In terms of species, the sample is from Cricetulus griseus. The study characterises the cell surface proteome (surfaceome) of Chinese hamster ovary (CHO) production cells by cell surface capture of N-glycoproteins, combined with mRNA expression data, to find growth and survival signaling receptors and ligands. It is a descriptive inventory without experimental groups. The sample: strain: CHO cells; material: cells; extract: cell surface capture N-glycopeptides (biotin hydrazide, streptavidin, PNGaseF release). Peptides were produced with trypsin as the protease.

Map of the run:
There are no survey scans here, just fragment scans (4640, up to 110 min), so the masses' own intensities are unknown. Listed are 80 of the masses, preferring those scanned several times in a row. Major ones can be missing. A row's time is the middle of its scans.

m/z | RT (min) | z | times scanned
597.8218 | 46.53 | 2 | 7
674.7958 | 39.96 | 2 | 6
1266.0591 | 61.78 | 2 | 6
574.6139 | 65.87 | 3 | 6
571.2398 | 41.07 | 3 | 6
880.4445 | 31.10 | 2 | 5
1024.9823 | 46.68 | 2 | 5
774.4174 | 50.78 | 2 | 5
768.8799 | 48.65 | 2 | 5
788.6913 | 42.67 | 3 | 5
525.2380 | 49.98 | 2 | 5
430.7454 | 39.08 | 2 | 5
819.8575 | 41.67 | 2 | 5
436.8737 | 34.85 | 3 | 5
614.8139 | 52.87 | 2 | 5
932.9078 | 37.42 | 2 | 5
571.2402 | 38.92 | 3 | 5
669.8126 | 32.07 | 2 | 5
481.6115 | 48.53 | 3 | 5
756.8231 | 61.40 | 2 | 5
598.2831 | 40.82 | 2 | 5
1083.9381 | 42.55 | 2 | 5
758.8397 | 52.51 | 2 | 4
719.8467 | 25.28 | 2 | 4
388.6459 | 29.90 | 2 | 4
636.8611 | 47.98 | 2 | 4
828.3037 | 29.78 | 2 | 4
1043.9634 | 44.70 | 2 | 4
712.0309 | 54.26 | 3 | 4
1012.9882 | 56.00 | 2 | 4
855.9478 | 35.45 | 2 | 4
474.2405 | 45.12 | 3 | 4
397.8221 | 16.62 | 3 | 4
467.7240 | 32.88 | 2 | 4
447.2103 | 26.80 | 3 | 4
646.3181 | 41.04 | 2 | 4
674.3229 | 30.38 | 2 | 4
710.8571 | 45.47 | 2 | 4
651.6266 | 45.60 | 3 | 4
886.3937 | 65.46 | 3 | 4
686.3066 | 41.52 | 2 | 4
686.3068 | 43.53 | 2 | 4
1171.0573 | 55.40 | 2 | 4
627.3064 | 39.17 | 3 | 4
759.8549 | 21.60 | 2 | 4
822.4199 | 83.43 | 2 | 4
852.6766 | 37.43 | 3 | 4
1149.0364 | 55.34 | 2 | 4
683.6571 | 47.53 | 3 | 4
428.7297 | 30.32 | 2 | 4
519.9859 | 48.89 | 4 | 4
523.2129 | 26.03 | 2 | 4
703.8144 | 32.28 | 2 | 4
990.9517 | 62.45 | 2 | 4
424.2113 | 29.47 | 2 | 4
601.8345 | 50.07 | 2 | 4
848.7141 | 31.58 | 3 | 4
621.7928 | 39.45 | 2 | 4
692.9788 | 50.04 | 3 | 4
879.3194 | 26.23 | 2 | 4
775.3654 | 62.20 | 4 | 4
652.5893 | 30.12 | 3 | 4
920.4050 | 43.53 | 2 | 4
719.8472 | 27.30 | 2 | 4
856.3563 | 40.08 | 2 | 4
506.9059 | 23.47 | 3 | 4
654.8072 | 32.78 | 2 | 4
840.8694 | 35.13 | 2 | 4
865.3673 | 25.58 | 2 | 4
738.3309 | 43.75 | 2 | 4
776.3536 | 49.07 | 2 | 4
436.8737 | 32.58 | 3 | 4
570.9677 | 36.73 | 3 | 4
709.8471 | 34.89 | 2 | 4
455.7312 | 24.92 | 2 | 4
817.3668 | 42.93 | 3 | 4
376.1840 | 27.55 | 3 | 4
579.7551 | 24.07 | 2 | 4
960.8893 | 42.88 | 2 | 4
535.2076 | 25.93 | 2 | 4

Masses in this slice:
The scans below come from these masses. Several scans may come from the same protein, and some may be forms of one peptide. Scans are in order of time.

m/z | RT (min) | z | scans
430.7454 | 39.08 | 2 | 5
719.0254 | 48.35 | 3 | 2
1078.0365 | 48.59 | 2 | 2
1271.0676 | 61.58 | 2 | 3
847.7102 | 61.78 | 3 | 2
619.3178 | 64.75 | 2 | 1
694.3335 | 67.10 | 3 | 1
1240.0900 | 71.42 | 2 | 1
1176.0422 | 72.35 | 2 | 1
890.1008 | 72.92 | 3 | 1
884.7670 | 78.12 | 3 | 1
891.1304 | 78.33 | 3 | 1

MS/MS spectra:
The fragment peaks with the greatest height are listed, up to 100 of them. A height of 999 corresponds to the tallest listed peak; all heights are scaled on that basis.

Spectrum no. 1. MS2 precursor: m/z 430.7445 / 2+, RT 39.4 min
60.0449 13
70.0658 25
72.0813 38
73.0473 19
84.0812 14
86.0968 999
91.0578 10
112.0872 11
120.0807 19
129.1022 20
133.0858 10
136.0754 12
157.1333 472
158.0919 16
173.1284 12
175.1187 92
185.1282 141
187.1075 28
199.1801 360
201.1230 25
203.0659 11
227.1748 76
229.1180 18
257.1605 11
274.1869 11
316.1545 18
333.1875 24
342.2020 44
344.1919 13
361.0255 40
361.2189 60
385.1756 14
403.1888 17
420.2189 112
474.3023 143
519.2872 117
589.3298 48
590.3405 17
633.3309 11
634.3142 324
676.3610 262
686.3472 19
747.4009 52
Fragment matches: 175.12 -> y1, 274.19 -> y2, 361.22 -> y3, 474.30 -> y4, 589.33 -> y5, 676.36 -> y6, 185.13 -> b2, 158.09 -> y1-NH3, 257.16 -> y2-NH3, 344.19 -> y3-NH3, 157.13 -> a2, 173.13 -> int LS-CO, 187.11 -> int SV, 201.12 -> int LS, 203.07 -> int SN(deam), 229.12 -> int N(deam)I, 60.04 -> Imm-S, 72.08 -> Imm-V, 86.10 -> Imm-L/I, 112.09 -> Imm-R-NH3
ID: ALSN(deam)ISVR
Reliability: firm, 98%
Source protein: Plexin-B2 (Plxnb2, A0A8C2MRK5)

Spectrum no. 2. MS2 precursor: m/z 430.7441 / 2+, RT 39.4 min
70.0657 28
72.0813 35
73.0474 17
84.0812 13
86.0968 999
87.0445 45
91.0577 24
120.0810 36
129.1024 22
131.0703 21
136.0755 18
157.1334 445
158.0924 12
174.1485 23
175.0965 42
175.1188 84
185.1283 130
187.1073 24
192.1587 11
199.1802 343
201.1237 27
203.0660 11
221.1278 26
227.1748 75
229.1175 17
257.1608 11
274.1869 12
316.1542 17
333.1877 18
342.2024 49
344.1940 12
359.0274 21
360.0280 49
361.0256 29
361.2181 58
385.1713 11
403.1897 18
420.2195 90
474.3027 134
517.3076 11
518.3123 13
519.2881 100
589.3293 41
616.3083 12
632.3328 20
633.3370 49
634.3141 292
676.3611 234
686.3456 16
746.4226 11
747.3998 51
The same precursor as scan 1 and at about the same time. The peaks in common include scan 1's b2, y1, y2, y3, y4, y5 and y6.
Fragment matches: 175.12 -> y1, 274.19 -> y2, 361.22 -> y3, 474.30 -> y4, 589.33 -> y5, 676.36 -> y6, 185.13 -> b2, 158.09 -> y1-NH3, 257.16 -> y2-NH3, 344.19 -> y3-NH3, 157.13 -> a2, 187.11 -> int SV, 201.12 -> int LS, 203.07 -> int SN(deam), 229.12 -> int N(deam)I, 72.08 -> Imm-V, 86.10 -> Imm-L/I
ID: ALSN(deam)ISVR
Reliability: firm, 98%
Source protein: Plexin-B2 (Plxnb2, A0A8C2MRK5)

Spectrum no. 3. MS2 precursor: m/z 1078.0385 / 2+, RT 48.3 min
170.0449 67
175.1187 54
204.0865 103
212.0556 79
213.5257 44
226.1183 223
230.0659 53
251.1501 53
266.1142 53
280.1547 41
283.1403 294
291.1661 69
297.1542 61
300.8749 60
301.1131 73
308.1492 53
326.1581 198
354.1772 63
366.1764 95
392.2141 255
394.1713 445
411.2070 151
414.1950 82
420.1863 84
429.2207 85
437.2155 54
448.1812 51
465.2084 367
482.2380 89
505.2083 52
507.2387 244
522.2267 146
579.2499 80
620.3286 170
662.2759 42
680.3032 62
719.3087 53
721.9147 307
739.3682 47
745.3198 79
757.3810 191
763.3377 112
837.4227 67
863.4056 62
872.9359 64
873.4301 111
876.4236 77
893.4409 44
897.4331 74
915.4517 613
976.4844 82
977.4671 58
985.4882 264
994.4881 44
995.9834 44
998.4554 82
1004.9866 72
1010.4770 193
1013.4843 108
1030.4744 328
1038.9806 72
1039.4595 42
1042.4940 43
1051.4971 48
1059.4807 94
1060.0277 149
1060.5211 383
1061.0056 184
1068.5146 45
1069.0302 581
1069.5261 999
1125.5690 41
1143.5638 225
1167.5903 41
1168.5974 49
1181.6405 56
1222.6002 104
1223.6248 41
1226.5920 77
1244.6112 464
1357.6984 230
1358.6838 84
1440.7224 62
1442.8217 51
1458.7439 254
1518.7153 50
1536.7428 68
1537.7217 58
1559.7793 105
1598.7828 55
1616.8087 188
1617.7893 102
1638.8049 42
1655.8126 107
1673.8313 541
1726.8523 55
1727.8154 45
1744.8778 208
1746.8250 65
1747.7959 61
Fragment matches: 291.17 -> y3, 392.21 -> y4, 507.24 -> y5, 620.33 -> y6, 757.38 -> y7, 915.45 -> y9, 1030.47 -> y10, 1143.56 -> y11, 1244.61 -> y12, 1357.70 -> y13, 1458.74 -> y14, 1559.78 -> y15, 1616.81 -> y16, 1673.83 -> y17, 837.42 -> y17 2+, 1744.88 -> y18, 872.94 -> y18 2+, 985.49 -> y20 2+, 283.14 -> b3, 482.24 -> b5, 1125.57 -> b12, 1004.99 -> b21 2+, 739.37 -> y7-H2O, 897.43 -> y9-H2O, 1226.59 -> y12-H2O, 1440.72 -> y14-H2O, 1598.78 -> y16-H2O, 1655.81 -> y17-H2O, 1726.85 -> y18-H2O, 1727.82 -> y18-NH3, 976.48 -> y20-H2O 2+, 266.11 -> b3-NH3, 394.17 -> b4-NH3, 465.21 -> b5-NH3, 522.23 -> b6-NH3, 579.25 -> b7-NH3, 680.30 -> b8-NH3, 893.44 -> b10-H2O, 994.49 -> b11-H2O, 1222.60 -> b13-H2O, 1518.72 -> b16-NH3, 1746.83 -> b18-NH3, 873.43 -> b18-H2O 2+, 995.98 -> b21-H2O 2+, 1069.03 -> prec-H2O 2+, 1069.53 -> prec-NH3 2+, 226.12 -> int PQ, 251.15 -> int HL, 297.15 -> int PQA, 354.18 -> int GPQA, 366.18 -> int HLD
ID: QGPQAGGTTLTIN(deam)GTHLDTGSK
Reliability: firm, 99%
Source protein: Plexin-B2 (Plxnb2, A0A8C2MRK5)

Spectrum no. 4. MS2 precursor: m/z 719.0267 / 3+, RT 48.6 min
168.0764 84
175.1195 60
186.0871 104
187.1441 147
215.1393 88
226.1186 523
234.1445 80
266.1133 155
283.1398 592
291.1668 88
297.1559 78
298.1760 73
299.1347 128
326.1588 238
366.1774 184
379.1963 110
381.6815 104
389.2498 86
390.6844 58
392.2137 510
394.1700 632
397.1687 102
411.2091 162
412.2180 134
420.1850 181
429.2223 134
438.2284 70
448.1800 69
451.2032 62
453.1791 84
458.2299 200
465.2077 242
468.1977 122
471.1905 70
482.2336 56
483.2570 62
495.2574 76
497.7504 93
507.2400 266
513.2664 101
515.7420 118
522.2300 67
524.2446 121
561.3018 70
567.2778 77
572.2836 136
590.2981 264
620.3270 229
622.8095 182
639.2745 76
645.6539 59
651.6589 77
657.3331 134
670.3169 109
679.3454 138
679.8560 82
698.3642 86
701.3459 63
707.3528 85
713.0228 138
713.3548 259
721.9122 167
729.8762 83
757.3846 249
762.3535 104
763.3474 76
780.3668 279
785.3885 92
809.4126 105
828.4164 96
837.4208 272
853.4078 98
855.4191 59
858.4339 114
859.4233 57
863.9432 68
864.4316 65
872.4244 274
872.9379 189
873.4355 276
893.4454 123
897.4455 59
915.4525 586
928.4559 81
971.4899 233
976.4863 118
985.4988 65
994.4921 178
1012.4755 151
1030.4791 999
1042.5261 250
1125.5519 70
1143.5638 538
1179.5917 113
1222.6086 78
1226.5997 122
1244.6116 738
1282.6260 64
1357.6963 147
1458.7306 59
Same neutral mass as scan 3, in a different charge state and at about the same time. Recurring here: that scan's y10, y11, y12, y13, y14, y17 2+, y18 2+ and y20 2+.
Fragment matches: 234.14 -> y2, 291.17 -> y3, 392.21 -> y4, 507.24 -> y5, 620.33 -> y6, 757.38 -> y7, 379.20 -> y7 2+, 858.43 -> y8, 915.45 -> y9, 458.23 -> y9 2+, 1030.48 -> y10, 515.74 -> y10 2+, 1143.56 -> y11, 572.28 -> y11 2+, 1244.61 -> y12, 622.81 -> y12 2+, 1357.70 -> y13, 679.35 -> y13 2+, 1458.73 -> y14, 729.88 -> y14 2+, 837.42 -> y17 2+, 872.94 -> y18 2+, 985.50 -> y20 2+, 657.33 -> y20 3+, 186.09 -> b2, 283.14 -> b3, 482.23 -> b5, 897.45 -> y9-H2O, 1012.48 -> y10-H2O, 1125.55 -> y11-H2O, 1226.60 -> y12-H2O, 828.42 -> y17-H2O 2+, 864.43 -> y18-NH3 2+, 928.46 -> y19-NH3 2+, 976.49 -> y20-H2O 2+, 168.08 -> b2-H2O, 266.11 -> b3-NH3, 394.17 -> b4-NH3, 465.21 -> b5-NH3, 522.23 -> b6-NH3, 780.37 -> b9-H2O, 893.45 -> b10-H2O, 994.49 -> b11-H2O, 1222.61 -> b13-H2O, 713.02 -> prec-H2O 3+, 713.35 -> prec-NH3 3+, 187.14 -> int TL-CO, 215.14 -> int TL, 226.12 -> int PQ, 297.16 -> int PQA, 366.18 -> int HLD, 873.44 -> y18 2+ isotope
ID: QGPQAGGTTLTIN(deam)GTHLDTGSK
Reliability: firm, 99%
Source protein: Plexin-B2 (Plxnb2, A0A8C2MRK5)

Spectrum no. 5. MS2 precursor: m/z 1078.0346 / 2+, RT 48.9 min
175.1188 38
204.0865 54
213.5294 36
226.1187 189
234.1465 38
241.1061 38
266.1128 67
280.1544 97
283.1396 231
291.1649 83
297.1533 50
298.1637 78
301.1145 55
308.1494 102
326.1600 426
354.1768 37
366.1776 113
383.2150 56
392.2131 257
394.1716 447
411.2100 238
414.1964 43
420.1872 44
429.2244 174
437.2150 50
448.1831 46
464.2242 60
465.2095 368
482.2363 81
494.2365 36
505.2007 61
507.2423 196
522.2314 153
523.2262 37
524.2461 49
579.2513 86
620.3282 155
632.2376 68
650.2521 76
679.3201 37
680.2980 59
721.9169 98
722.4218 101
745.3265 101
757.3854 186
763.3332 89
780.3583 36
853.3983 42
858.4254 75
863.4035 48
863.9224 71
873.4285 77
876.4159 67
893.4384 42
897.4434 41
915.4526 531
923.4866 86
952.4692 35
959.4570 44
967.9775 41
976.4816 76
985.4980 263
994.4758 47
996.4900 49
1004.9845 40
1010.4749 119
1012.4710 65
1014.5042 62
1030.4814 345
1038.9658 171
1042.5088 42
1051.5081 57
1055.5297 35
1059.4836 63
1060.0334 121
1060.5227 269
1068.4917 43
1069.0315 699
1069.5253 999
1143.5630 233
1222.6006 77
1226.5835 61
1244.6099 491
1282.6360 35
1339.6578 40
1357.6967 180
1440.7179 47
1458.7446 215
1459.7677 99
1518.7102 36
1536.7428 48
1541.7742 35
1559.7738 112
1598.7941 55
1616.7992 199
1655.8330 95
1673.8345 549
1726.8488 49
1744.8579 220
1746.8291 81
The same neutral mass as scan 4, at another charge and at about the same time. The peaks in common include that scan's y8, y9, y10, y11, y12, y13, y14 and y20 2+.
Fragment matches: 234.15 -> y2, 291.16 -> y3, 392.21 -> y4, 507.24 -> y5, 620.33 -> y6, 757.39 -> y7, 858.43 -> y8, 915.45 -> y9, 1030.48 -> y10, 1143.56 -> y11, 1244.61 -> y12, 1357.70 -> y13, 1458.74 -> y14, 1559.77 -> y15, 1616.80 -> y16, 1673.83 -> y17, 1744.86 -> y18, 985.50 -> y20 2+, 283.14 -> b3, 482.24 -> b5, 1004.98 -> b21 2+, 897.44 -> y9-H2O, 1012.47 -> y10-H2O, 1440.72 -> y14-H2O, 1541.77 -> y15-H2O, 1598.79 -> y16-H2O, 1655.83 -> y17-H2O, 1726.85 -> y18-H2O, 863.92 -> y18-H2O 2+, 976.48 -> y20-H2O 2+, 266.11 -> b3-NH3, 394.17 -> b4-NH3, 464.22 -> b5-H2O, 465.21 -> b5-NH3, 522.23 -> b6-NH3, 579.25 -> b7-NH3, 679.32 -> b8-H2O, 680.30 -> b8-NH3, 780.36 -> b9-H2O, 893.44 -> b10-H2O, 1222.60 -> b13-H2O, 1518.71 -> b16-NH3, 1746.83 -> b18-NH3, 873.43 -> b18-H2O 2+, 952.47 -> b20-H2O 2+, 1069.03 -> prec-H2O 2+, 1069.53 -> prec-NH3 2+, 226.12 -> int PQ, 297.15 -> int PQA, 354.18 -> int GPQA, 366.18 -> int HLD
ID: QGPQAGGTTLTIN(deam)GTHLDTGSK
Reliability: firm, 99%
Source protein: Plexin-B2 (Plxnb2, A0A8C2MRK5)

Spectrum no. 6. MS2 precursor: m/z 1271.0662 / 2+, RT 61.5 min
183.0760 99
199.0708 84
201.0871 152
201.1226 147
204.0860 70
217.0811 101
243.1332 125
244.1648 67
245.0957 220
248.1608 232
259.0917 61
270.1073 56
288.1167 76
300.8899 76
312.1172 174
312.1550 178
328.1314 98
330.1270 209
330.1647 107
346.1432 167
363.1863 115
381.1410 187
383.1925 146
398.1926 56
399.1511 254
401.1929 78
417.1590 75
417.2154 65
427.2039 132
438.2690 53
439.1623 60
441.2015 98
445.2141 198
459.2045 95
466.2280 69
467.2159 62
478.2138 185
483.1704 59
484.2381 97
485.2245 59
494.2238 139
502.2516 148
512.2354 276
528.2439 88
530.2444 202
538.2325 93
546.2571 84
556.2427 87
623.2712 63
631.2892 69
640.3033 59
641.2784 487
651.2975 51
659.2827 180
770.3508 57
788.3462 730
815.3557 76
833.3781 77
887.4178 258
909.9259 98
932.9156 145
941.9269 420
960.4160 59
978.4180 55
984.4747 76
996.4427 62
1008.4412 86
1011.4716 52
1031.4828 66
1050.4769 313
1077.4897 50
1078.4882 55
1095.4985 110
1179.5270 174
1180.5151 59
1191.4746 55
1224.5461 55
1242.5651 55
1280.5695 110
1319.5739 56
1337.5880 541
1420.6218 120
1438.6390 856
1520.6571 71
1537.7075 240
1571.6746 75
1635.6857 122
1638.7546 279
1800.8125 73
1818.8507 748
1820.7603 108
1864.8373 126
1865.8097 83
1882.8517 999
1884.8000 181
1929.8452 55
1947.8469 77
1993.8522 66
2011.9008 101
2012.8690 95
Fragment matches: 248.16 -> y2, 363.19 -> y3, 478.21 -> y4, 641.28 -> y5, 788.35 -> y6, 887.42 -> y7, 1050.48 -> y8, 1179.53 -> y9, 1280.57 -> y10, 1337.59 -> y11, 1438.64 -> y12, 1537.71 -> y13, 1638.75 -> y14, 1882.85 -> y16, 941.93 -> y16 2+, 2011.90 -> y17, 201.09 -> b2, 330.13 -> b3, 417.16 -> b4, 530.24 -> b5, 659.28 -> b6, 623.27 -> y5-H2O, 1319.57 -> y11-H2O, 1420.62 -> y12-H2O, 1818.85 -> y16-CH4SO, 1864.84 -> y16-H2O, 1865.81 -> y16-NH3, 909.93 -> y16-CH4SO 2+, 932.92 -> y16-H2O 2+, 1993.85 -> y17-H2O, 183.08 -> b2-H2O, 312.12 -> b3-H2O, 399.15 -> b4-H2O, 512.24 -> b5-H2O, 502.25 -> a5, 631.29 -> a6, 199.07 -> int ES-H2O, 201.12 -> int SL, 217.08 -> int ES, 243.13 -> int LE, 245.10 -> int PM(ox), 270.11 -> int AES-H2O, 288.12 -> int AES, 312.16 -> int ESL-H2O, 328.13 -> int PM(ox)T-H2O, 330.16 -> int ESL, 346.14 -> int PM(ox)T, 445.21 -> int PM(ox)TV, 546.26 -> int PM(ox)TVT
ID: EAESLEPM(ox)TVTGTEYVFYN(deam)DTK
Reliability: firm, 98%
Source protein: Plexin-B2 (Plxnb2, A0A8C2MRK5)

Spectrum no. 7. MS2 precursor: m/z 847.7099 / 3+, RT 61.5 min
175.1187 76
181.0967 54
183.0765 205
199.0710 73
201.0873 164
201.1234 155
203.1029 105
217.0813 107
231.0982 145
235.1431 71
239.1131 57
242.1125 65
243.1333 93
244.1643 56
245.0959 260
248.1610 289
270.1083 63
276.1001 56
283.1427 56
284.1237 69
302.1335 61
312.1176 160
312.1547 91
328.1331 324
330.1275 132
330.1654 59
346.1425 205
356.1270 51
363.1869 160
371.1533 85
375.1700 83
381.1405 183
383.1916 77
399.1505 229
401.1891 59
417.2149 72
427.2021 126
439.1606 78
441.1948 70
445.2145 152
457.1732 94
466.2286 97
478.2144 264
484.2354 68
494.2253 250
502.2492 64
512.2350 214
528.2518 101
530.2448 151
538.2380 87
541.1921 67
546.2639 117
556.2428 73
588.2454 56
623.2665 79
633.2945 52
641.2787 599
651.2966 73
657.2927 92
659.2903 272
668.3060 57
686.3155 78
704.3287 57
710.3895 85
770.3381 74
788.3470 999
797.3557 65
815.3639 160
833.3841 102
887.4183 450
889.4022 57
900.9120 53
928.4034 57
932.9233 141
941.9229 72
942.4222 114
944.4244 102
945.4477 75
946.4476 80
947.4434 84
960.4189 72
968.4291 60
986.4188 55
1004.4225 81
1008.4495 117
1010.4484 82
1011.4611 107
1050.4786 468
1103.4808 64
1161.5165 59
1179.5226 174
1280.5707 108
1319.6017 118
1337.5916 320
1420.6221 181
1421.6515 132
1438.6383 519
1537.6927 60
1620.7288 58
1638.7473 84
Same neutral mass as scan 6, in a different charge state and at about the same time. Shared peaks include scan 6's y8, y9, y10, y11, y12, y13, y14 and y16 2+.
Fragment matches: 248.16 -> y2, 363.19 -> y3, 478.21 -> y4, 641.28 -> y5, 788.35 -> y6, 887.42 -> y7, 1050.48 -> y8, 1179.52 -> y9, 1280.57 -> y10, 1337.59 -> y11, 1438.64 -> y12, 1537.69 -> y13, 1638.75 -> y14, 941.92 -> y16 2+, 201.09 -> b2, 330.13 -> b3, 530.24 -> b5, 659.29 -> b6, 1004.42 -> b9, 1103.48 -> b10, 231.10 -> y4-NH3 2+, 623.27 -> y5-H2O, 770.34 -> y6-H2O, 1161.52 -> y9-H2O, 1420.62 -> y12-H2O, 1620.73 -> y14-H2O, 932.92 -> y16-H2O 2+, 183.08 -> b2-H2O, 312.12 -> b3-H2O, 399.15 -> b4-H2O, 512.24 -> b5-H2O, 986.42 -> b9-H2O, 302.13 -> a3, 502.25 -> a5, 199.07 -> int ES-H2O, 201.12 -> int SL, 217.08 -> int ES, 243.13 -> int LE, 245.10 -> int PM(ox), 312.15 -> int ESL-H2O, 328.13 -> int PM(ox)T-H2O, 330.17 -> int ESL, 346.14 -> int PM(ox)T, 445.21 -> int PM(ox)TV, 541.19 -> int FYN(deam)D, 546.26 -> int PM(ox)TVT, 942.42 -> y16 2+ isotope
ID: EAESLEPM(ox)TVTGTEYVFYN(deam)DTK
Reliability: firm, 99%
Source protein: Plexin-B2 (Plxnb2, A0A8C2MRK5)

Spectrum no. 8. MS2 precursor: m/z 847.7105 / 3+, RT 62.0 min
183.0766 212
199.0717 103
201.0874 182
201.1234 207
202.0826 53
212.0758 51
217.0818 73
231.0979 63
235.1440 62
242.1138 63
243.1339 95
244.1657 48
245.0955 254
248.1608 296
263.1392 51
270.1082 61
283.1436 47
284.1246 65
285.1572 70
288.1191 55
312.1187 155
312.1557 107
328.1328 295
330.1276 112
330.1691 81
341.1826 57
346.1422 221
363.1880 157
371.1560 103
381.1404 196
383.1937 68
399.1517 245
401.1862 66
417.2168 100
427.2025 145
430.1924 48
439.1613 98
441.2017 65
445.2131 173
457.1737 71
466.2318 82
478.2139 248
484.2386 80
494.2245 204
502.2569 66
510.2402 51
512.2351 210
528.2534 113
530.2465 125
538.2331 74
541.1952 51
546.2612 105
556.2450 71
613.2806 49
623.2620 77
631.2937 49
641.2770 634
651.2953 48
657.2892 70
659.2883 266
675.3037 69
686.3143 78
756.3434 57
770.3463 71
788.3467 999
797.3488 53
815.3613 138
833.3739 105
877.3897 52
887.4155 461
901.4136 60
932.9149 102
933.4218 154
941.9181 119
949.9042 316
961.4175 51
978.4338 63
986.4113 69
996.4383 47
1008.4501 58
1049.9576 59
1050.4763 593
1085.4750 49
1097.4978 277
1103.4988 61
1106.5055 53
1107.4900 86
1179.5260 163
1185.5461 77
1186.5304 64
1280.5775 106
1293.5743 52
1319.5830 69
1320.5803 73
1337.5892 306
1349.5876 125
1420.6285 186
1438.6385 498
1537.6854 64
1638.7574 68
The same precursor as scan 7. Shared peaks include scan 7's y7, y8, y9, y10, y11, y12, y14 and y16 2+.
Fragment matches: 248.16 -> y2, 363.19 -> y3, 478.21 -> y4, 641.28 -> y5, 788.35 -> y6, 887.42 -> y7, 1050.48 -> y8, 1179.53 -> y9, 1280.58 -> y10, 1337.59 -> y11, 1438.64 -> y12, 1638.76 -> y14, 941.92 -> y16 2+, 1106.51 -> y19 2+, 201.09 -> b2, 330.13 -> b3, 530.25 -> b5, 659.29 -> b6, 756.34 -> b7, 1103.50 -> b10, 231.10 -> y4-NH3 2+, 623.26 -> y5-H2O, 1319.58 -> y11-H2O, 1420.63 -> y12-H2O, 932.91 -> y16-H2O 2+, 1097.50 -> y19-H2O 2+, 183.08 -> b2-H2O, 312.12 -> b3-H2O, 399.15 -> b4-H2O, 512.24 -> b5-H2O, 986.41 -> b9-H2O, 1085.48 -> b10-H2O, 1186.53 -> b11-H2O, 631.29 -> a6, 199.07 -> int ES-H2O, 201.12 -> int SL, 217.08 -> int ES, 235.14 -> int YV-CO, 243.13 -> int LE, 245.10 -> int PM(ox), 263.14 -> int YV, 270.11 -> int AES-H2O, 288.12 -> int AES, 312.16 -> int ESL-H2O, 328.13 -> int PM(ox)T-H2O, 330.17 -> int ESL, 346.14 -> int PM(ox)T, 445.21 -> int PM(ox)TV, 541.20 -> int FYN(deam)D, 546.26 -> int PM(ox)TVT, 933.42 -> y16-H2O 2+ isotope, 1320.58 -> y11-H2O isotope
ID: EAESLEPM(ox)TVTGTEYVFYN(deam)DTK
Reliability: firm, 99%
Source protein: Plexin-B2 (Plxnb2, A0A8C2MRK5)

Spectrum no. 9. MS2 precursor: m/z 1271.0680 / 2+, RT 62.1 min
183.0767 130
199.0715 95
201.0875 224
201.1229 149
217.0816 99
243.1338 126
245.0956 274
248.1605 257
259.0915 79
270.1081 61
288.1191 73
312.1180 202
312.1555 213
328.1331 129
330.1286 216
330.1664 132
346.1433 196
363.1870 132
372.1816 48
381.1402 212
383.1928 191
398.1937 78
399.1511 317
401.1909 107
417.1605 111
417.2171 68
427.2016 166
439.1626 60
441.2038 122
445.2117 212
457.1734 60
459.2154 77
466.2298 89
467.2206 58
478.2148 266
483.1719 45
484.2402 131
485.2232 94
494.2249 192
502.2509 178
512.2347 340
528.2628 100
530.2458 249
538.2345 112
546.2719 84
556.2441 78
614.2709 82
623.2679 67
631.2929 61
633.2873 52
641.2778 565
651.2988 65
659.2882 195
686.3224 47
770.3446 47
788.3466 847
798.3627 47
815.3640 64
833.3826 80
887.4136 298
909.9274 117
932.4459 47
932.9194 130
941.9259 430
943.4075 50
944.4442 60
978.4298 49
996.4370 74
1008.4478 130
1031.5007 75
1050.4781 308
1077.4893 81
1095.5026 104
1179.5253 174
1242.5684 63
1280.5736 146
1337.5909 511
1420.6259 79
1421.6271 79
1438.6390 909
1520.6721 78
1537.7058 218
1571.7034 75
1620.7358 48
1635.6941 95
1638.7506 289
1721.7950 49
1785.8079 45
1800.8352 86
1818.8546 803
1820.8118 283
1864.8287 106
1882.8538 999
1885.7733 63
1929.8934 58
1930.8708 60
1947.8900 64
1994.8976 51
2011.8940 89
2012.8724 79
The same precursor as scan 6. The peaks in common include that scan's y10, y11, y12, y13, y14, y16, y16 2+ and y17.
Fragment matches: 248.16 -> y2, 363.19 -> y3, 478.21 -> y4, 641.28 -> y5, 788.35 -> y6, 887.41 -> y7, 1050.48 -> y8, 1179.53 -> y9, 1280.57 -> y10, 1337.59 -> y11, 1438.64 -> y12, 1537.71 -> y13, 1638.75 -> y14, 1882.85 -> y16, 941.93 -> y16 2+, 2011.89 -> y17, 201.09 -> b2, 330.13 -> b3, 417.16 -> b4, 530.25 -> b5, 659.29 -> b6, 623.27 -> y5-H2O, 1420.63 -> y12-H2O, 1520.67 -> y13-NH3, 1620.74 -> y14-H2O, 1721.80 -> y15-CH4SO, 1818.85 -> y16-CH4SO, 1864.83 -> y16-H2O, 909.93 -> y16-CH4SO 2+, 932.92 -> y16-H2O 2+, 1947.89 -> y17-CH4SO, 183.08 -> b2-H2O, 312.12 -> b3-H2O, 399.15 -> b4-H2O, 512.23 -> b5-H2O, 502.25 -> a5, 631.29 -> a6, 199.07 -> int ES-H2O, 201.12 -> int SL, 217.08 -> int ES, 243.13 -> int LE, 245.10 -> int PM(ox), 270.11 -> int AES-H2O, 288.12 -> int AES, 312.16 -> int ESL-H2O, 328.13 -> int PM(ox)T-H2O, 330.17 -> int ESL, 346.14 -> int PM(ox)T, 445.21 -> int PM(ox)TV, 1421.63 -> y12-H2O isotope
ID: EAESLEPM(ox)TVTGTEYVFYN(deam)DTK
Reliability: firm, 99%
Source protein: Plexin-B2 (Plxnb2, A0A8C2MRK5)

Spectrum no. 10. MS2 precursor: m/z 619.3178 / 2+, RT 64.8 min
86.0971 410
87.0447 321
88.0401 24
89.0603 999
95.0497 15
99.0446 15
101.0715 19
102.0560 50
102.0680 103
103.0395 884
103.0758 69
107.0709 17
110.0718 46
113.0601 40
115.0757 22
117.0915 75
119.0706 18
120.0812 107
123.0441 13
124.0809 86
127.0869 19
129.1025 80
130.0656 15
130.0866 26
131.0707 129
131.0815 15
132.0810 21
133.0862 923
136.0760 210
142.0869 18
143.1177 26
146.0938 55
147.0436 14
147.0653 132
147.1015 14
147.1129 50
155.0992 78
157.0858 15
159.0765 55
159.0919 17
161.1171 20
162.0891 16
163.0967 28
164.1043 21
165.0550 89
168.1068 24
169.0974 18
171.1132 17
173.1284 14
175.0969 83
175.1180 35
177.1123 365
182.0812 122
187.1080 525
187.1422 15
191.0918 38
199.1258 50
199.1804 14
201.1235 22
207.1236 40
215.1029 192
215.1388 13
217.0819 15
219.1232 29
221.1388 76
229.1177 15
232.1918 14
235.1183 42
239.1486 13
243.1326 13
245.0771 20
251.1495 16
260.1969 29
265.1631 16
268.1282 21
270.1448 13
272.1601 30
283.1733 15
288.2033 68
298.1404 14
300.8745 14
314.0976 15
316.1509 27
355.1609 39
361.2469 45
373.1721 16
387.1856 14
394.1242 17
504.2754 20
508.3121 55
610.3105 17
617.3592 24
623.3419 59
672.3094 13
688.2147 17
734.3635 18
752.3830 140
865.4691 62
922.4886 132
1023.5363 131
Fragment matches: 147.11 -> y1, 260.20 -> y2, 361.25 -> y3, 508.31 -> y4, 623.34 -> y5, 752.38 -> y6, 865.47 -> y7, 922.49 -> y8, 1023.54 -> y9, 215.10 -> b2, 316.15 -> b3, 373.17 -> b4, 129.10 -> y1-H2O, 130.09 -> y1-NH3, 298.14 -> b3-H2O, 355.16 -> b4-H2O, 88.04 -> a1, 187.11 -> a2, 610.31 -> prec-H2O 2+, 272.16 -> int TGL, 86.10 -> Imm-L/I, 102.06 -> Imm-E, 120.08 -> Imm-F
ID: N(deam)VTGLEN(deam)FTLK
Reliability: firm, 98%
Source protein: Thioredoxin domain-containing protein 15 isoform X2 (Txndc15, A0A9J7FSC5)

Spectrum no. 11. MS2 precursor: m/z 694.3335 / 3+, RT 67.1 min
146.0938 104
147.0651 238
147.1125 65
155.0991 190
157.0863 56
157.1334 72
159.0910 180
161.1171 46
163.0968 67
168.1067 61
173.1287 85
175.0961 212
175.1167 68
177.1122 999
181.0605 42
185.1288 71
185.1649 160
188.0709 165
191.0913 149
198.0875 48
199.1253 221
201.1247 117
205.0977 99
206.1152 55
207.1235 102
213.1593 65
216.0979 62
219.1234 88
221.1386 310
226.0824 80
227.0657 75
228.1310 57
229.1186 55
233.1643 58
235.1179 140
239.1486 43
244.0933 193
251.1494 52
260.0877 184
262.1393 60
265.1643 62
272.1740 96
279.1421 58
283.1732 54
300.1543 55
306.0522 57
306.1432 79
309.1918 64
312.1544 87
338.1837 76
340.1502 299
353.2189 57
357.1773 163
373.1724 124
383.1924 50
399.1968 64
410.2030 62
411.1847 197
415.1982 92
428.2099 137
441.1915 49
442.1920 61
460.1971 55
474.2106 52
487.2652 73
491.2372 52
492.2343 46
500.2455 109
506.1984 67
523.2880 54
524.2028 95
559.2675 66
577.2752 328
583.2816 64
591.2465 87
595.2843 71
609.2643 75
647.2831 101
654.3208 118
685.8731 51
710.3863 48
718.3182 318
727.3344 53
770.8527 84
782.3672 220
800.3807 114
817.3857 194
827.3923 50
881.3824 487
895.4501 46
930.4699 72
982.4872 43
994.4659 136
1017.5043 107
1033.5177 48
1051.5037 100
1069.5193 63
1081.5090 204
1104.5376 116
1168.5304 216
Fragment matches: 147.11 -> y1, 262.14 -> y2, 399.20 -> y3, 500.25 -> y4, 647.28 -> y5, 718.32 -> y6, 881.38 -> y7, 441.19 -> y7 2+, 994.47 -> y8, 1168.53 -> y10, 727.33 -> y13 2+, 770.85 -> y14 2+, 827.39 -> y15 2+, 244.09 -> b2, 357.18 -> b3, 428.21 -> b4, 800.38 -> b8, 583.28 -> y5-CH4SO, 654.32 -> y6-CH4SO, 817.39 -> y7-CH4SO, 930.47 -> y8-CH4SO, 1017.50 -> y9-CH4SO, 1104.54 -> y10-CH4SO, 226.08 -> b2-H2O, 227.07 -> b2-NH3, 340.15 -> b3-NH3, 410.20 -> b4-H2O, 411.18 -> b4-NH3, 523.29 -> b5-H2O, 782.37 -> b8-H2O, 895.45 -> b9-H2O, 982.49 -> b10-H2O, 1069.52 -> b11-H2O, 216.10 -> a2, 260.09 -> int SGN(deam), 300.15 -> int DLA, 373.17 -> int LSGN(deam)
ID: QDLALSGN(deam)LSSLYAM(ox)THDK
Reliability: good, 95%
Source protein: Plexin-B2 (Plxnb2, A0A8C2MRK5)

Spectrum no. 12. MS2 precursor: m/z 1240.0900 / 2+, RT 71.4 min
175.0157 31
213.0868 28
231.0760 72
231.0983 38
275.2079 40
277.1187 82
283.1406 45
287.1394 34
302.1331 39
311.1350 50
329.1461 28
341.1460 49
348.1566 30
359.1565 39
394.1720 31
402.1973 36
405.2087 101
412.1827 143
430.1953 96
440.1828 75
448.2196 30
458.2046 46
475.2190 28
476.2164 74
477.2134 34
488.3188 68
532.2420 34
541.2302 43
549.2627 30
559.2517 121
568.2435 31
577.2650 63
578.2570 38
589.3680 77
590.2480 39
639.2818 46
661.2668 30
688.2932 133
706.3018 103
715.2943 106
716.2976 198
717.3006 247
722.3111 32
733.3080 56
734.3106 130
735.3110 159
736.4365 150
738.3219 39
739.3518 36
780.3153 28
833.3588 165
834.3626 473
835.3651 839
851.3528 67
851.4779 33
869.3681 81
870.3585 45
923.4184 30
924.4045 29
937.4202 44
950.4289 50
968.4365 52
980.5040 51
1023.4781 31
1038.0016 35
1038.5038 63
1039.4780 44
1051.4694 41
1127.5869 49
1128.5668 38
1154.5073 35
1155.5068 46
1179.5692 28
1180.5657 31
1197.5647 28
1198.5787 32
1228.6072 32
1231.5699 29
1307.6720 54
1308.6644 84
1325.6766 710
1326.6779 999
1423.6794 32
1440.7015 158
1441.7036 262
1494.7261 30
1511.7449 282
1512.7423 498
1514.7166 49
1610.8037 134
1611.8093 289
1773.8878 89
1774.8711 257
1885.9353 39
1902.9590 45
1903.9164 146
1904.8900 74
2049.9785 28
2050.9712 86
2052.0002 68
Fragment matches: 275.21 -> y2, 488.32 -> y5, 589.37 -> y6, 736.44 -> y7, 980.50 -> y9, 1127.59 -> y10, 1228.61 -> y11, 1325.68 -> y12, 1440.70 -> y13, 1511.74 -> y14, 1610.80 -> y15, 1773.89 -> y16, 2049.98 -> y18, 231.10 -> b2, 302.13 -> b3, 359.16 -> b4, 430.20 -> b5, 577.27 -> b6, 706.30 -> b7, 869.37 -> b8, 968.44 -> b9, 1039.48 -> b10, 1154.51 -> b11, 1307.67 -> y12-H2O, 1308.66 -> y12-NH3, 1423.68 -> y13-NH3, 1494.73 -> y14-NH3, 1180.57 -> y22-H2O 2+, 213.09 -> b2-H2O, 341.15 -> b4-H2O, 412.18 -> b5-H2O, 559.25 -> b6-H2O, 688.29 -> b7-H2O, 851.35 -> b8-H2O, 950.43 -> b9-H2O, 402.20 -> a5, 1231.57 -> prec-NH3 2+, 329.15 -> int EAGA, 348.16 -> int AFE, 440.18 -> int FEY, 475.22 -> int PTFE, 590.25 -> int PTFEN(deam), 1155.51 -> b11 isotope, 1326.68 -> y12 isotope, 1441.70 -> y13 isotope, 1512.74 -> y14 isotope
ID: TEAGAFEYVADPTFEN(deam)FTGGVKK
Reliability: firm, 99%
Source protein: Plexin-B2 (Plxnb2, A0A8C2MRK5)

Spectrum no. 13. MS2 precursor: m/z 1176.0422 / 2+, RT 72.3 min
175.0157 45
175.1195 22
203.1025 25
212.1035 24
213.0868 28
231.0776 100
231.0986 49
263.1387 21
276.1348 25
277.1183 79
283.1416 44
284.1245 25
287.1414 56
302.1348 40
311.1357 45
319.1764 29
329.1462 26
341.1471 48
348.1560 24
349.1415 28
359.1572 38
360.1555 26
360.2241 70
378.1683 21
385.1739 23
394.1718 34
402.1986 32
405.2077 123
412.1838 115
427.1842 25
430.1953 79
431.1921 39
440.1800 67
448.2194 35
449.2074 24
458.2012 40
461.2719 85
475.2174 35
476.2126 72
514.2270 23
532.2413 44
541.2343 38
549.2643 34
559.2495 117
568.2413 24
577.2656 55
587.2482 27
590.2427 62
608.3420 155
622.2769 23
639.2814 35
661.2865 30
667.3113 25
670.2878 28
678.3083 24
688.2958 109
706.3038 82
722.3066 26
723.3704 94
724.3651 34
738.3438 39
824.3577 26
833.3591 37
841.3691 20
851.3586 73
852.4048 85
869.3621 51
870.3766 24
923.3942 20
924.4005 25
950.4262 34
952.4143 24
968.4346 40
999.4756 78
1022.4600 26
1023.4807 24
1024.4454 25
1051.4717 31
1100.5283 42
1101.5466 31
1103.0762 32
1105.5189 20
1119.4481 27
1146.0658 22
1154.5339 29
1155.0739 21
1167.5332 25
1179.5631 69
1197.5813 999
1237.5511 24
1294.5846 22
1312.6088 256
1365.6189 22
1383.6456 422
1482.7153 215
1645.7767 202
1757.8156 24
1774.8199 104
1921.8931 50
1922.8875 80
Compared with scan 12, this peptide measures about 128.10 Da lighter. Recurring here: that scan's b2, b3, b4, b5, b6, b7, b8 and b9. Shifted by that mass: that scan's y5 to 360.22 (y4 here), y6 to 461.27 (y5 here), y7 to 608.34 (y6 here), y9 to 852.40 (y8 here), y10 to 999.48 (y9 here).
Fragment matches: 360.22 -> y4, 461.27 -> y5, 608.34 -> y6, 723.37 -> y7, 852.40 -> y8, 999.48 -> y9, 1100.53 -> y10, 1197.58 -> y11, 1312.61 -> y12, 1383.65 -> y13, 1482.72 -> y14, 1645.78 -> y15, 1774.82 -> y16, 1921.89 -> y17, 231.10 -> b2, 302.13 -> b3, 359.16 -> b4, 430.20 -> b5, 577.27 -> b6, 706.30 -> b7, 869.36 -> b8, 968.43 -> b9, 1179.56 -> y11-H2O, 1294.58 -> y12-H2O, 1365.62 -> y13-H2O, 1757.82 -> y16-NH3, 213.09 -> b2-H2O, 284.12 -> b3-H2O, 341.15 -> b4-H2O, 412.18 -> b5-H2O, 559.25 -> b6-H2O, 688.30 -> b7-H2O, 851.36 -> b8-H2O, 950.43 -> b9-H2O, 203.10 -> a2, 402.20 -> a5, 549.26 -> a6, 678.31 -> a7, 841.37 -> a8, 1167.53 -> prec-NH3 2+, 263.14 -> int YV, 276.13 -> int GAF, 277.12 -> int FE, 329.15 -> int EAGA, 348.16 -> int AFE, 360.16 -> int TFE-H2O, 378.17 -> int TFE, 385.17 -> int ADPT, 440.18 -> int FEY, 449.21 -> int YVAD, 475.22 -> int PTFE, 590.24 -> int PTFEN(deam), 1922.89 -> y17 isotope
ID: TEAGAFEYVADPTFEN(deam)FTGGVK
Reliability: firm, 99%
Source protein: Plexin-B2 (Plxnb2, A0A8C2MRK5)

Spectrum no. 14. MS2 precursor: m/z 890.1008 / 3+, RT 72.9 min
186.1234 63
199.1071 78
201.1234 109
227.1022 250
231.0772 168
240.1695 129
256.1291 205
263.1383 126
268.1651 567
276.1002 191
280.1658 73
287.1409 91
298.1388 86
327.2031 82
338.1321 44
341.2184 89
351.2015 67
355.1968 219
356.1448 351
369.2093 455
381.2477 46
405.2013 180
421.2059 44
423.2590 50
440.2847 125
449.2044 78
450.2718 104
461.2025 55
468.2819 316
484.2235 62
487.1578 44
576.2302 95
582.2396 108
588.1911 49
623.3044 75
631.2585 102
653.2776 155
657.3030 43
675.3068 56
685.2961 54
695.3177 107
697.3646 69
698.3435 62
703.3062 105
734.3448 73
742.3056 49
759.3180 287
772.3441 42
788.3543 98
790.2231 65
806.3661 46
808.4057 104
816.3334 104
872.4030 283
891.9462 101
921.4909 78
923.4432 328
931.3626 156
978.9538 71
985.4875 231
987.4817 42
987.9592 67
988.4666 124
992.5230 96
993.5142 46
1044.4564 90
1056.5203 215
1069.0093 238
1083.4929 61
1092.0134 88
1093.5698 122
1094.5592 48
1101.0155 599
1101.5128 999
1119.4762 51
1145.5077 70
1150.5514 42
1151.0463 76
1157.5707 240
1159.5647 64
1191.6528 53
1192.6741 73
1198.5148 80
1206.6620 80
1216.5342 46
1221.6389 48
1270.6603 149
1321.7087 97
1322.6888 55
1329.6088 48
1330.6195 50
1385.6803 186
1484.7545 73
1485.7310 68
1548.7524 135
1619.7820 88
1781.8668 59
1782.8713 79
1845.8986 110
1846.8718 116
Fragment matches: 484.22 -> y4, 631.26 -> y5, 759.32 -> y6, 872.40 -> y7, 985.49 -> y8, 1056.52 -> y9, 1157.57 -> y10, 1270.66 -> y11, 1385.68 -> y12, 1548.75 -> y13, 1619.78 -> y14, 1845.90 -> y16, 923.44 -> y16 2+, 987.96 -> y17 2+, 1101.02 -> y19 2+, 1150.55 -> y20 2+, 201.12 -> b2, 369.21 -> b4, 468.28 -> b5, 695.32 -> y6-CH4SO, 742.31 -> y6-NH3, 808.41 -> y7-CH4SO, 921.49 -> y8-CH4SO, 992.52 -> y9-CH4SO, 1093.57 -> y10-CH4SO, 1206.66 -> y11-CH4SO, 1484.75 -> y13-CH4SO, 978.95 -> y17-H2O 2+, 1069.01 -> y19-CH4SO 2+, 1092.01 -> y19-H2O 2+, 280.17 -> b3-H2O, 351.20 -> b4-H2O, 450.27 -> b5-H2O, 341.22 -> a4, 440.28 -> a5, 256.13 -> int SPA, 268.17 -> int PAV, 298.14 -> int PEA, 338.13 -> int PEE-H2O, 355.20 -> int SPAV, 356.14 -> int PEE, 461.20 -> int PEAY, 576.23 -> int PEAYD, 582.24 -> int PEEPE, 623.30 -> int PAVPEE, 653.28 -> int PEEPEA, 988.47 -> y17 2+ isotope, 1101.51 -> y19 2+ isotope, 1151.05 -> y20 2+ isotope
ID: LSPAVPEEPEAYDLTALIQM(ox)DGHR
Reliability: firm, 99%
Source protein: Plexin-B2 (Plxnb2, A0A8C2MRK5) (or a close relative)

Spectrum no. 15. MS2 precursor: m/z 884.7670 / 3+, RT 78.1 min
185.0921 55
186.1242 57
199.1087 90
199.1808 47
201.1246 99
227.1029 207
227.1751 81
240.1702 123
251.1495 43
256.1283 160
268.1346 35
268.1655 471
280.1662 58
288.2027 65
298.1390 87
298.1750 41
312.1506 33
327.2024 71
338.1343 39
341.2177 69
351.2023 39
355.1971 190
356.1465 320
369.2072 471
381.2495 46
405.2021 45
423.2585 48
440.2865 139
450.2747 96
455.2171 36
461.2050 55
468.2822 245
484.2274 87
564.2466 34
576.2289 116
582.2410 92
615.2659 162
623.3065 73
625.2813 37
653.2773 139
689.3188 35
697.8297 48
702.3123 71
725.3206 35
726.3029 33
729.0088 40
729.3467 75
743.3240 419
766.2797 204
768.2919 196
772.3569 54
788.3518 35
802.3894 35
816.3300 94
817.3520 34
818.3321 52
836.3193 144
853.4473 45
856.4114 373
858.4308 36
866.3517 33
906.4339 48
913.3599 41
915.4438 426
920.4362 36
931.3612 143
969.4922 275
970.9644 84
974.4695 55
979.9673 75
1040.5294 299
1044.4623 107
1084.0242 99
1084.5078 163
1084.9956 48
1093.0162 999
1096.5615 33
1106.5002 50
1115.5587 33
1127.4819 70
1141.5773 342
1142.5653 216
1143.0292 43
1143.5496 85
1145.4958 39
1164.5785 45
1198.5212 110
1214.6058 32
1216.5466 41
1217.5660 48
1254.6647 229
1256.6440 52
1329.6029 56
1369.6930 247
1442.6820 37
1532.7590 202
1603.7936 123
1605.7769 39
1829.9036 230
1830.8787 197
Against scan 14, this peptide measures about 16.00 Da lighter. The peaks in common include that scan's b2, b4, b5 and y4. Shifted by that mass: scan 14's y5 to 615.27, y6 to 743.32, y7 to 856.41, y8 to 969.49, y9 to 1040.53.
Fragment matches: 484.23 -> y4, 615.27 -> y5, 743.32 -> y6, 856.41 -> y7, 969.49 -> y8, 1040.53 -> y9, 1141.58 -> y10, 1254.66 -> y11, 1369.69 -> y12, 1532.76 -> y13, 1603.79 -> y14, 802.39 -> y14 2+, 1829.90 -> y16, 915.44 -> y16 2+, 979.97 -> y17 2+, 1093.02 -> y19 2+, 1142.57 -> y20 2+, 201.12 -> b2, 298.18 -> b3, 369.21 -> b4, 468.28 -> b5, 725.32 -> y6-H2O, 726.30 -> y6-NH3, 906.43 -> y16-H2O 2+, 970.96 -> y17-H2O 2+, 1084.02 -> y19-H2O 2+, 1084.51 -> y19-NH3 2+, 280.17 -> b3-H2O, 351.20 -> b4-H2O, 450.27 -> b5-H2O, 341.22 -> a4, 440.29 -> a5, 185.09 -> int SP, 199.11 -> int PE-CO, 199.18 -> int LI-CO, 227.10 -> int PE, 227.18 -> int LI, 256.13 -> int SPA, 268.17 -> int PAV, 298.14 -> int PEA, 338.13 -> int PEE-H2O, 355.20 -> int SPAV, 356.15 -> int PEE, 455.22 -> int VPEE, 461.21 -> int PEAY, 576.23 -> int PEAYD, 582.24 -> int PEEPE, 623.31 -> int PAVPEE, 653.28 -> int PEEPEA, 689.32 -> int PEAYDL
ID: LSPAVPEEPEAYDLTALIQMDGHR
Reliability: firm, 99%
Source protein: Plexin-B2 (Plxnb2, A0A8C2MRK5) (or a close relative)

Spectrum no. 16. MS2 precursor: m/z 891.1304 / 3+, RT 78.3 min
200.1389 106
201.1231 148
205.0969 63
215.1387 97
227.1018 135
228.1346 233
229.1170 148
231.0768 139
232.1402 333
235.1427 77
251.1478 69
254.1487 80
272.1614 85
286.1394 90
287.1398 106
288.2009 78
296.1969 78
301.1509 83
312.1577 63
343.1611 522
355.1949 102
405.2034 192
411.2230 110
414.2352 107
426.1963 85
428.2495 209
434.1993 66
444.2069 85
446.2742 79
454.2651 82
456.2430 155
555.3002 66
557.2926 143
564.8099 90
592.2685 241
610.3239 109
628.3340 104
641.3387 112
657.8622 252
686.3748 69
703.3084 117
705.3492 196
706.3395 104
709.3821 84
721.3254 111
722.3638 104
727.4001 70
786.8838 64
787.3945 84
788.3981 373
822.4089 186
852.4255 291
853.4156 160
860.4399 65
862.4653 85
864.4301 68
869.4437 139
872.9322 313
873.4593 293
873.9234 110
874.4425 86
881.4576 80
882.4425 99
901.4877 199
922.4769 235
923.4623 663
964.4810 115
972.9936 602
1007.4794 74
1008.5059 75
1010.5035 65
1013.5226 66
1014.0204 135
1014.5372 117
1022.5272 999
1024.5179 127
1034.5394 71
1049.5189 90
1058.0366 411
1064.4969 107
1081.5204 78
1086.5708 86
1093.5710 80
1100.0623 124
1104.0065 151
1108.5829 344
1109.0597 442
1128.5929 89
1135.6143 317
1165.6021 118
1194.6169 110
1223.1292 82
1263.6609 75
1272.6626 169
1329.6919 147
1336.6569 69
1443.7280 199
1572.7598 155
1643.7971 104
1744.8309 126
Fragment matches: 232.14 -> y2, 434.20 -> y4, 592.27 -> y6, 705.35 -> y7, 852.43 -> y8, 923.46 -> y9, 1022.53 -> y10, 1135.61 -> y11, 1272.66 -> y12, 1329.69 -> y13, 1443.73 -> y14, 722.36 -> y14 2+, 1572.76 -> y15, 786.88 -> y15 2+, 1643.80 -> y16, 822.41 -> y16 2+, 1744.83 -> y17, 872.93 -> y17 2+, 922.48 -> y18 2+, 972.99 -> y19 2+, 1058.04 -> y21 2+, 1108.58 -> y22 2+, 228.13 -> b3, 343.16 -> b4, 456.24 -> b5, 557.29 -> b6, 628.33 -> b7, 727.40 -> b8, 864.43 -> y17-NH3 2+, 964.48 -> y19-NH3 2+, 1013.52 -> y20-H2O 2+, 1014.02 -> y20-NH3 2+, 1049.52 -> y21-NH3 2+, 1100.06 -> y22-NH3 2+, 610.32 -> b7-H2O, 709.38 -> b8-H2O, 901.49 -> b19-H2O 2+, 200.14 -> a3, 428.25 -> a5, 201.12 -> int VT, 215.14 -> int LT, 229.12 -> int LN(deam), 251.15 -> int HI, 254.15 -> int TAV-H2O, 272.16 -> int TAV, 286.14 -> int GLN(deam)
ID: GGLN(deam)LTAVTVTAENGHIVAFLGTSDGR
Reliability: good, 95%
Source protein: Plexin-B2 (Plxnb2, A0A8C2MRK5)

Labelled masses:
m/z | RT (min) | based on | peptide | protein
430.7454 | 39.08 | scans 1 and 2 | ALSN(deam)ISVR | Plxnb2
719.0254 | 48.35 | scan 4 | QGPQAGGTTLTIN(deam)GTHLDTGSK | Plxnb2
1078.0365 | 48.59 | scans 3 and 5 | QGPQAGGTTLTIN(deam)GTHLDTGSK | Plxnb2
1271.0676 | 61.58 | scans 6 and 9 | EAESLEPM(ox)TVTGTEYVFYN(deam)DTK | Plxnb2
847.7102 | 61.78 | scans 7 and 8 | EAESLEPM(ox)TVTGTEYVFYN(deam)DTK | Plxnb2
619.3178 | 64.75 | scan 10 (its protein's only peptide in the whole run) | N(deam)VTGLEN(deam)FTLK | Txndc15 (rests on one peptide)
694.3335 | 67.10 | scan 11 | QDLALSGN(deam)LSSLYAM(ox)THDK | Plxnb2
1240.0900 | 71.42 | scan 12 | TEAGAFEYVADPTFEN(deam)FTGGVKK | Plxnb2
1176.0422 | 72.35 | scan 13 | TEAGAFEYVADPTFEN(deam)FTGGVK | Plxnb2
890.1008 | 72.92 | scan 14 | LSPAVPEEPEAYDLTALIQM(ox)DGHR | Plxnb2 (or a close relative)
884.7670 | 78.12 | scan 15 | LSPAVPEEPEAYDLTALIQMDGHR | Plxnb2 (or a close relative)
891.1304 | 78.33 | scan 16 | GGLN(deam)LTAVTVTAENGHIVAFLGTSDGR | Plxnb2

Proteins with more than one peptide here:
- Scans 1, 2, 3, 4, 5, 6, 7, 8, 9, 11, 12, 13, 14, 15 and 16: 8 peptides of Plexin-B2 (Plxnb2, A0A8C2MRK5). These scans cover residues 124-131, 390-416, 444-462, 907-928, 1034-1055, 1059-1082 and 1087-1109 of its 1841 residues. 1 of the peptides could also come from a close relative.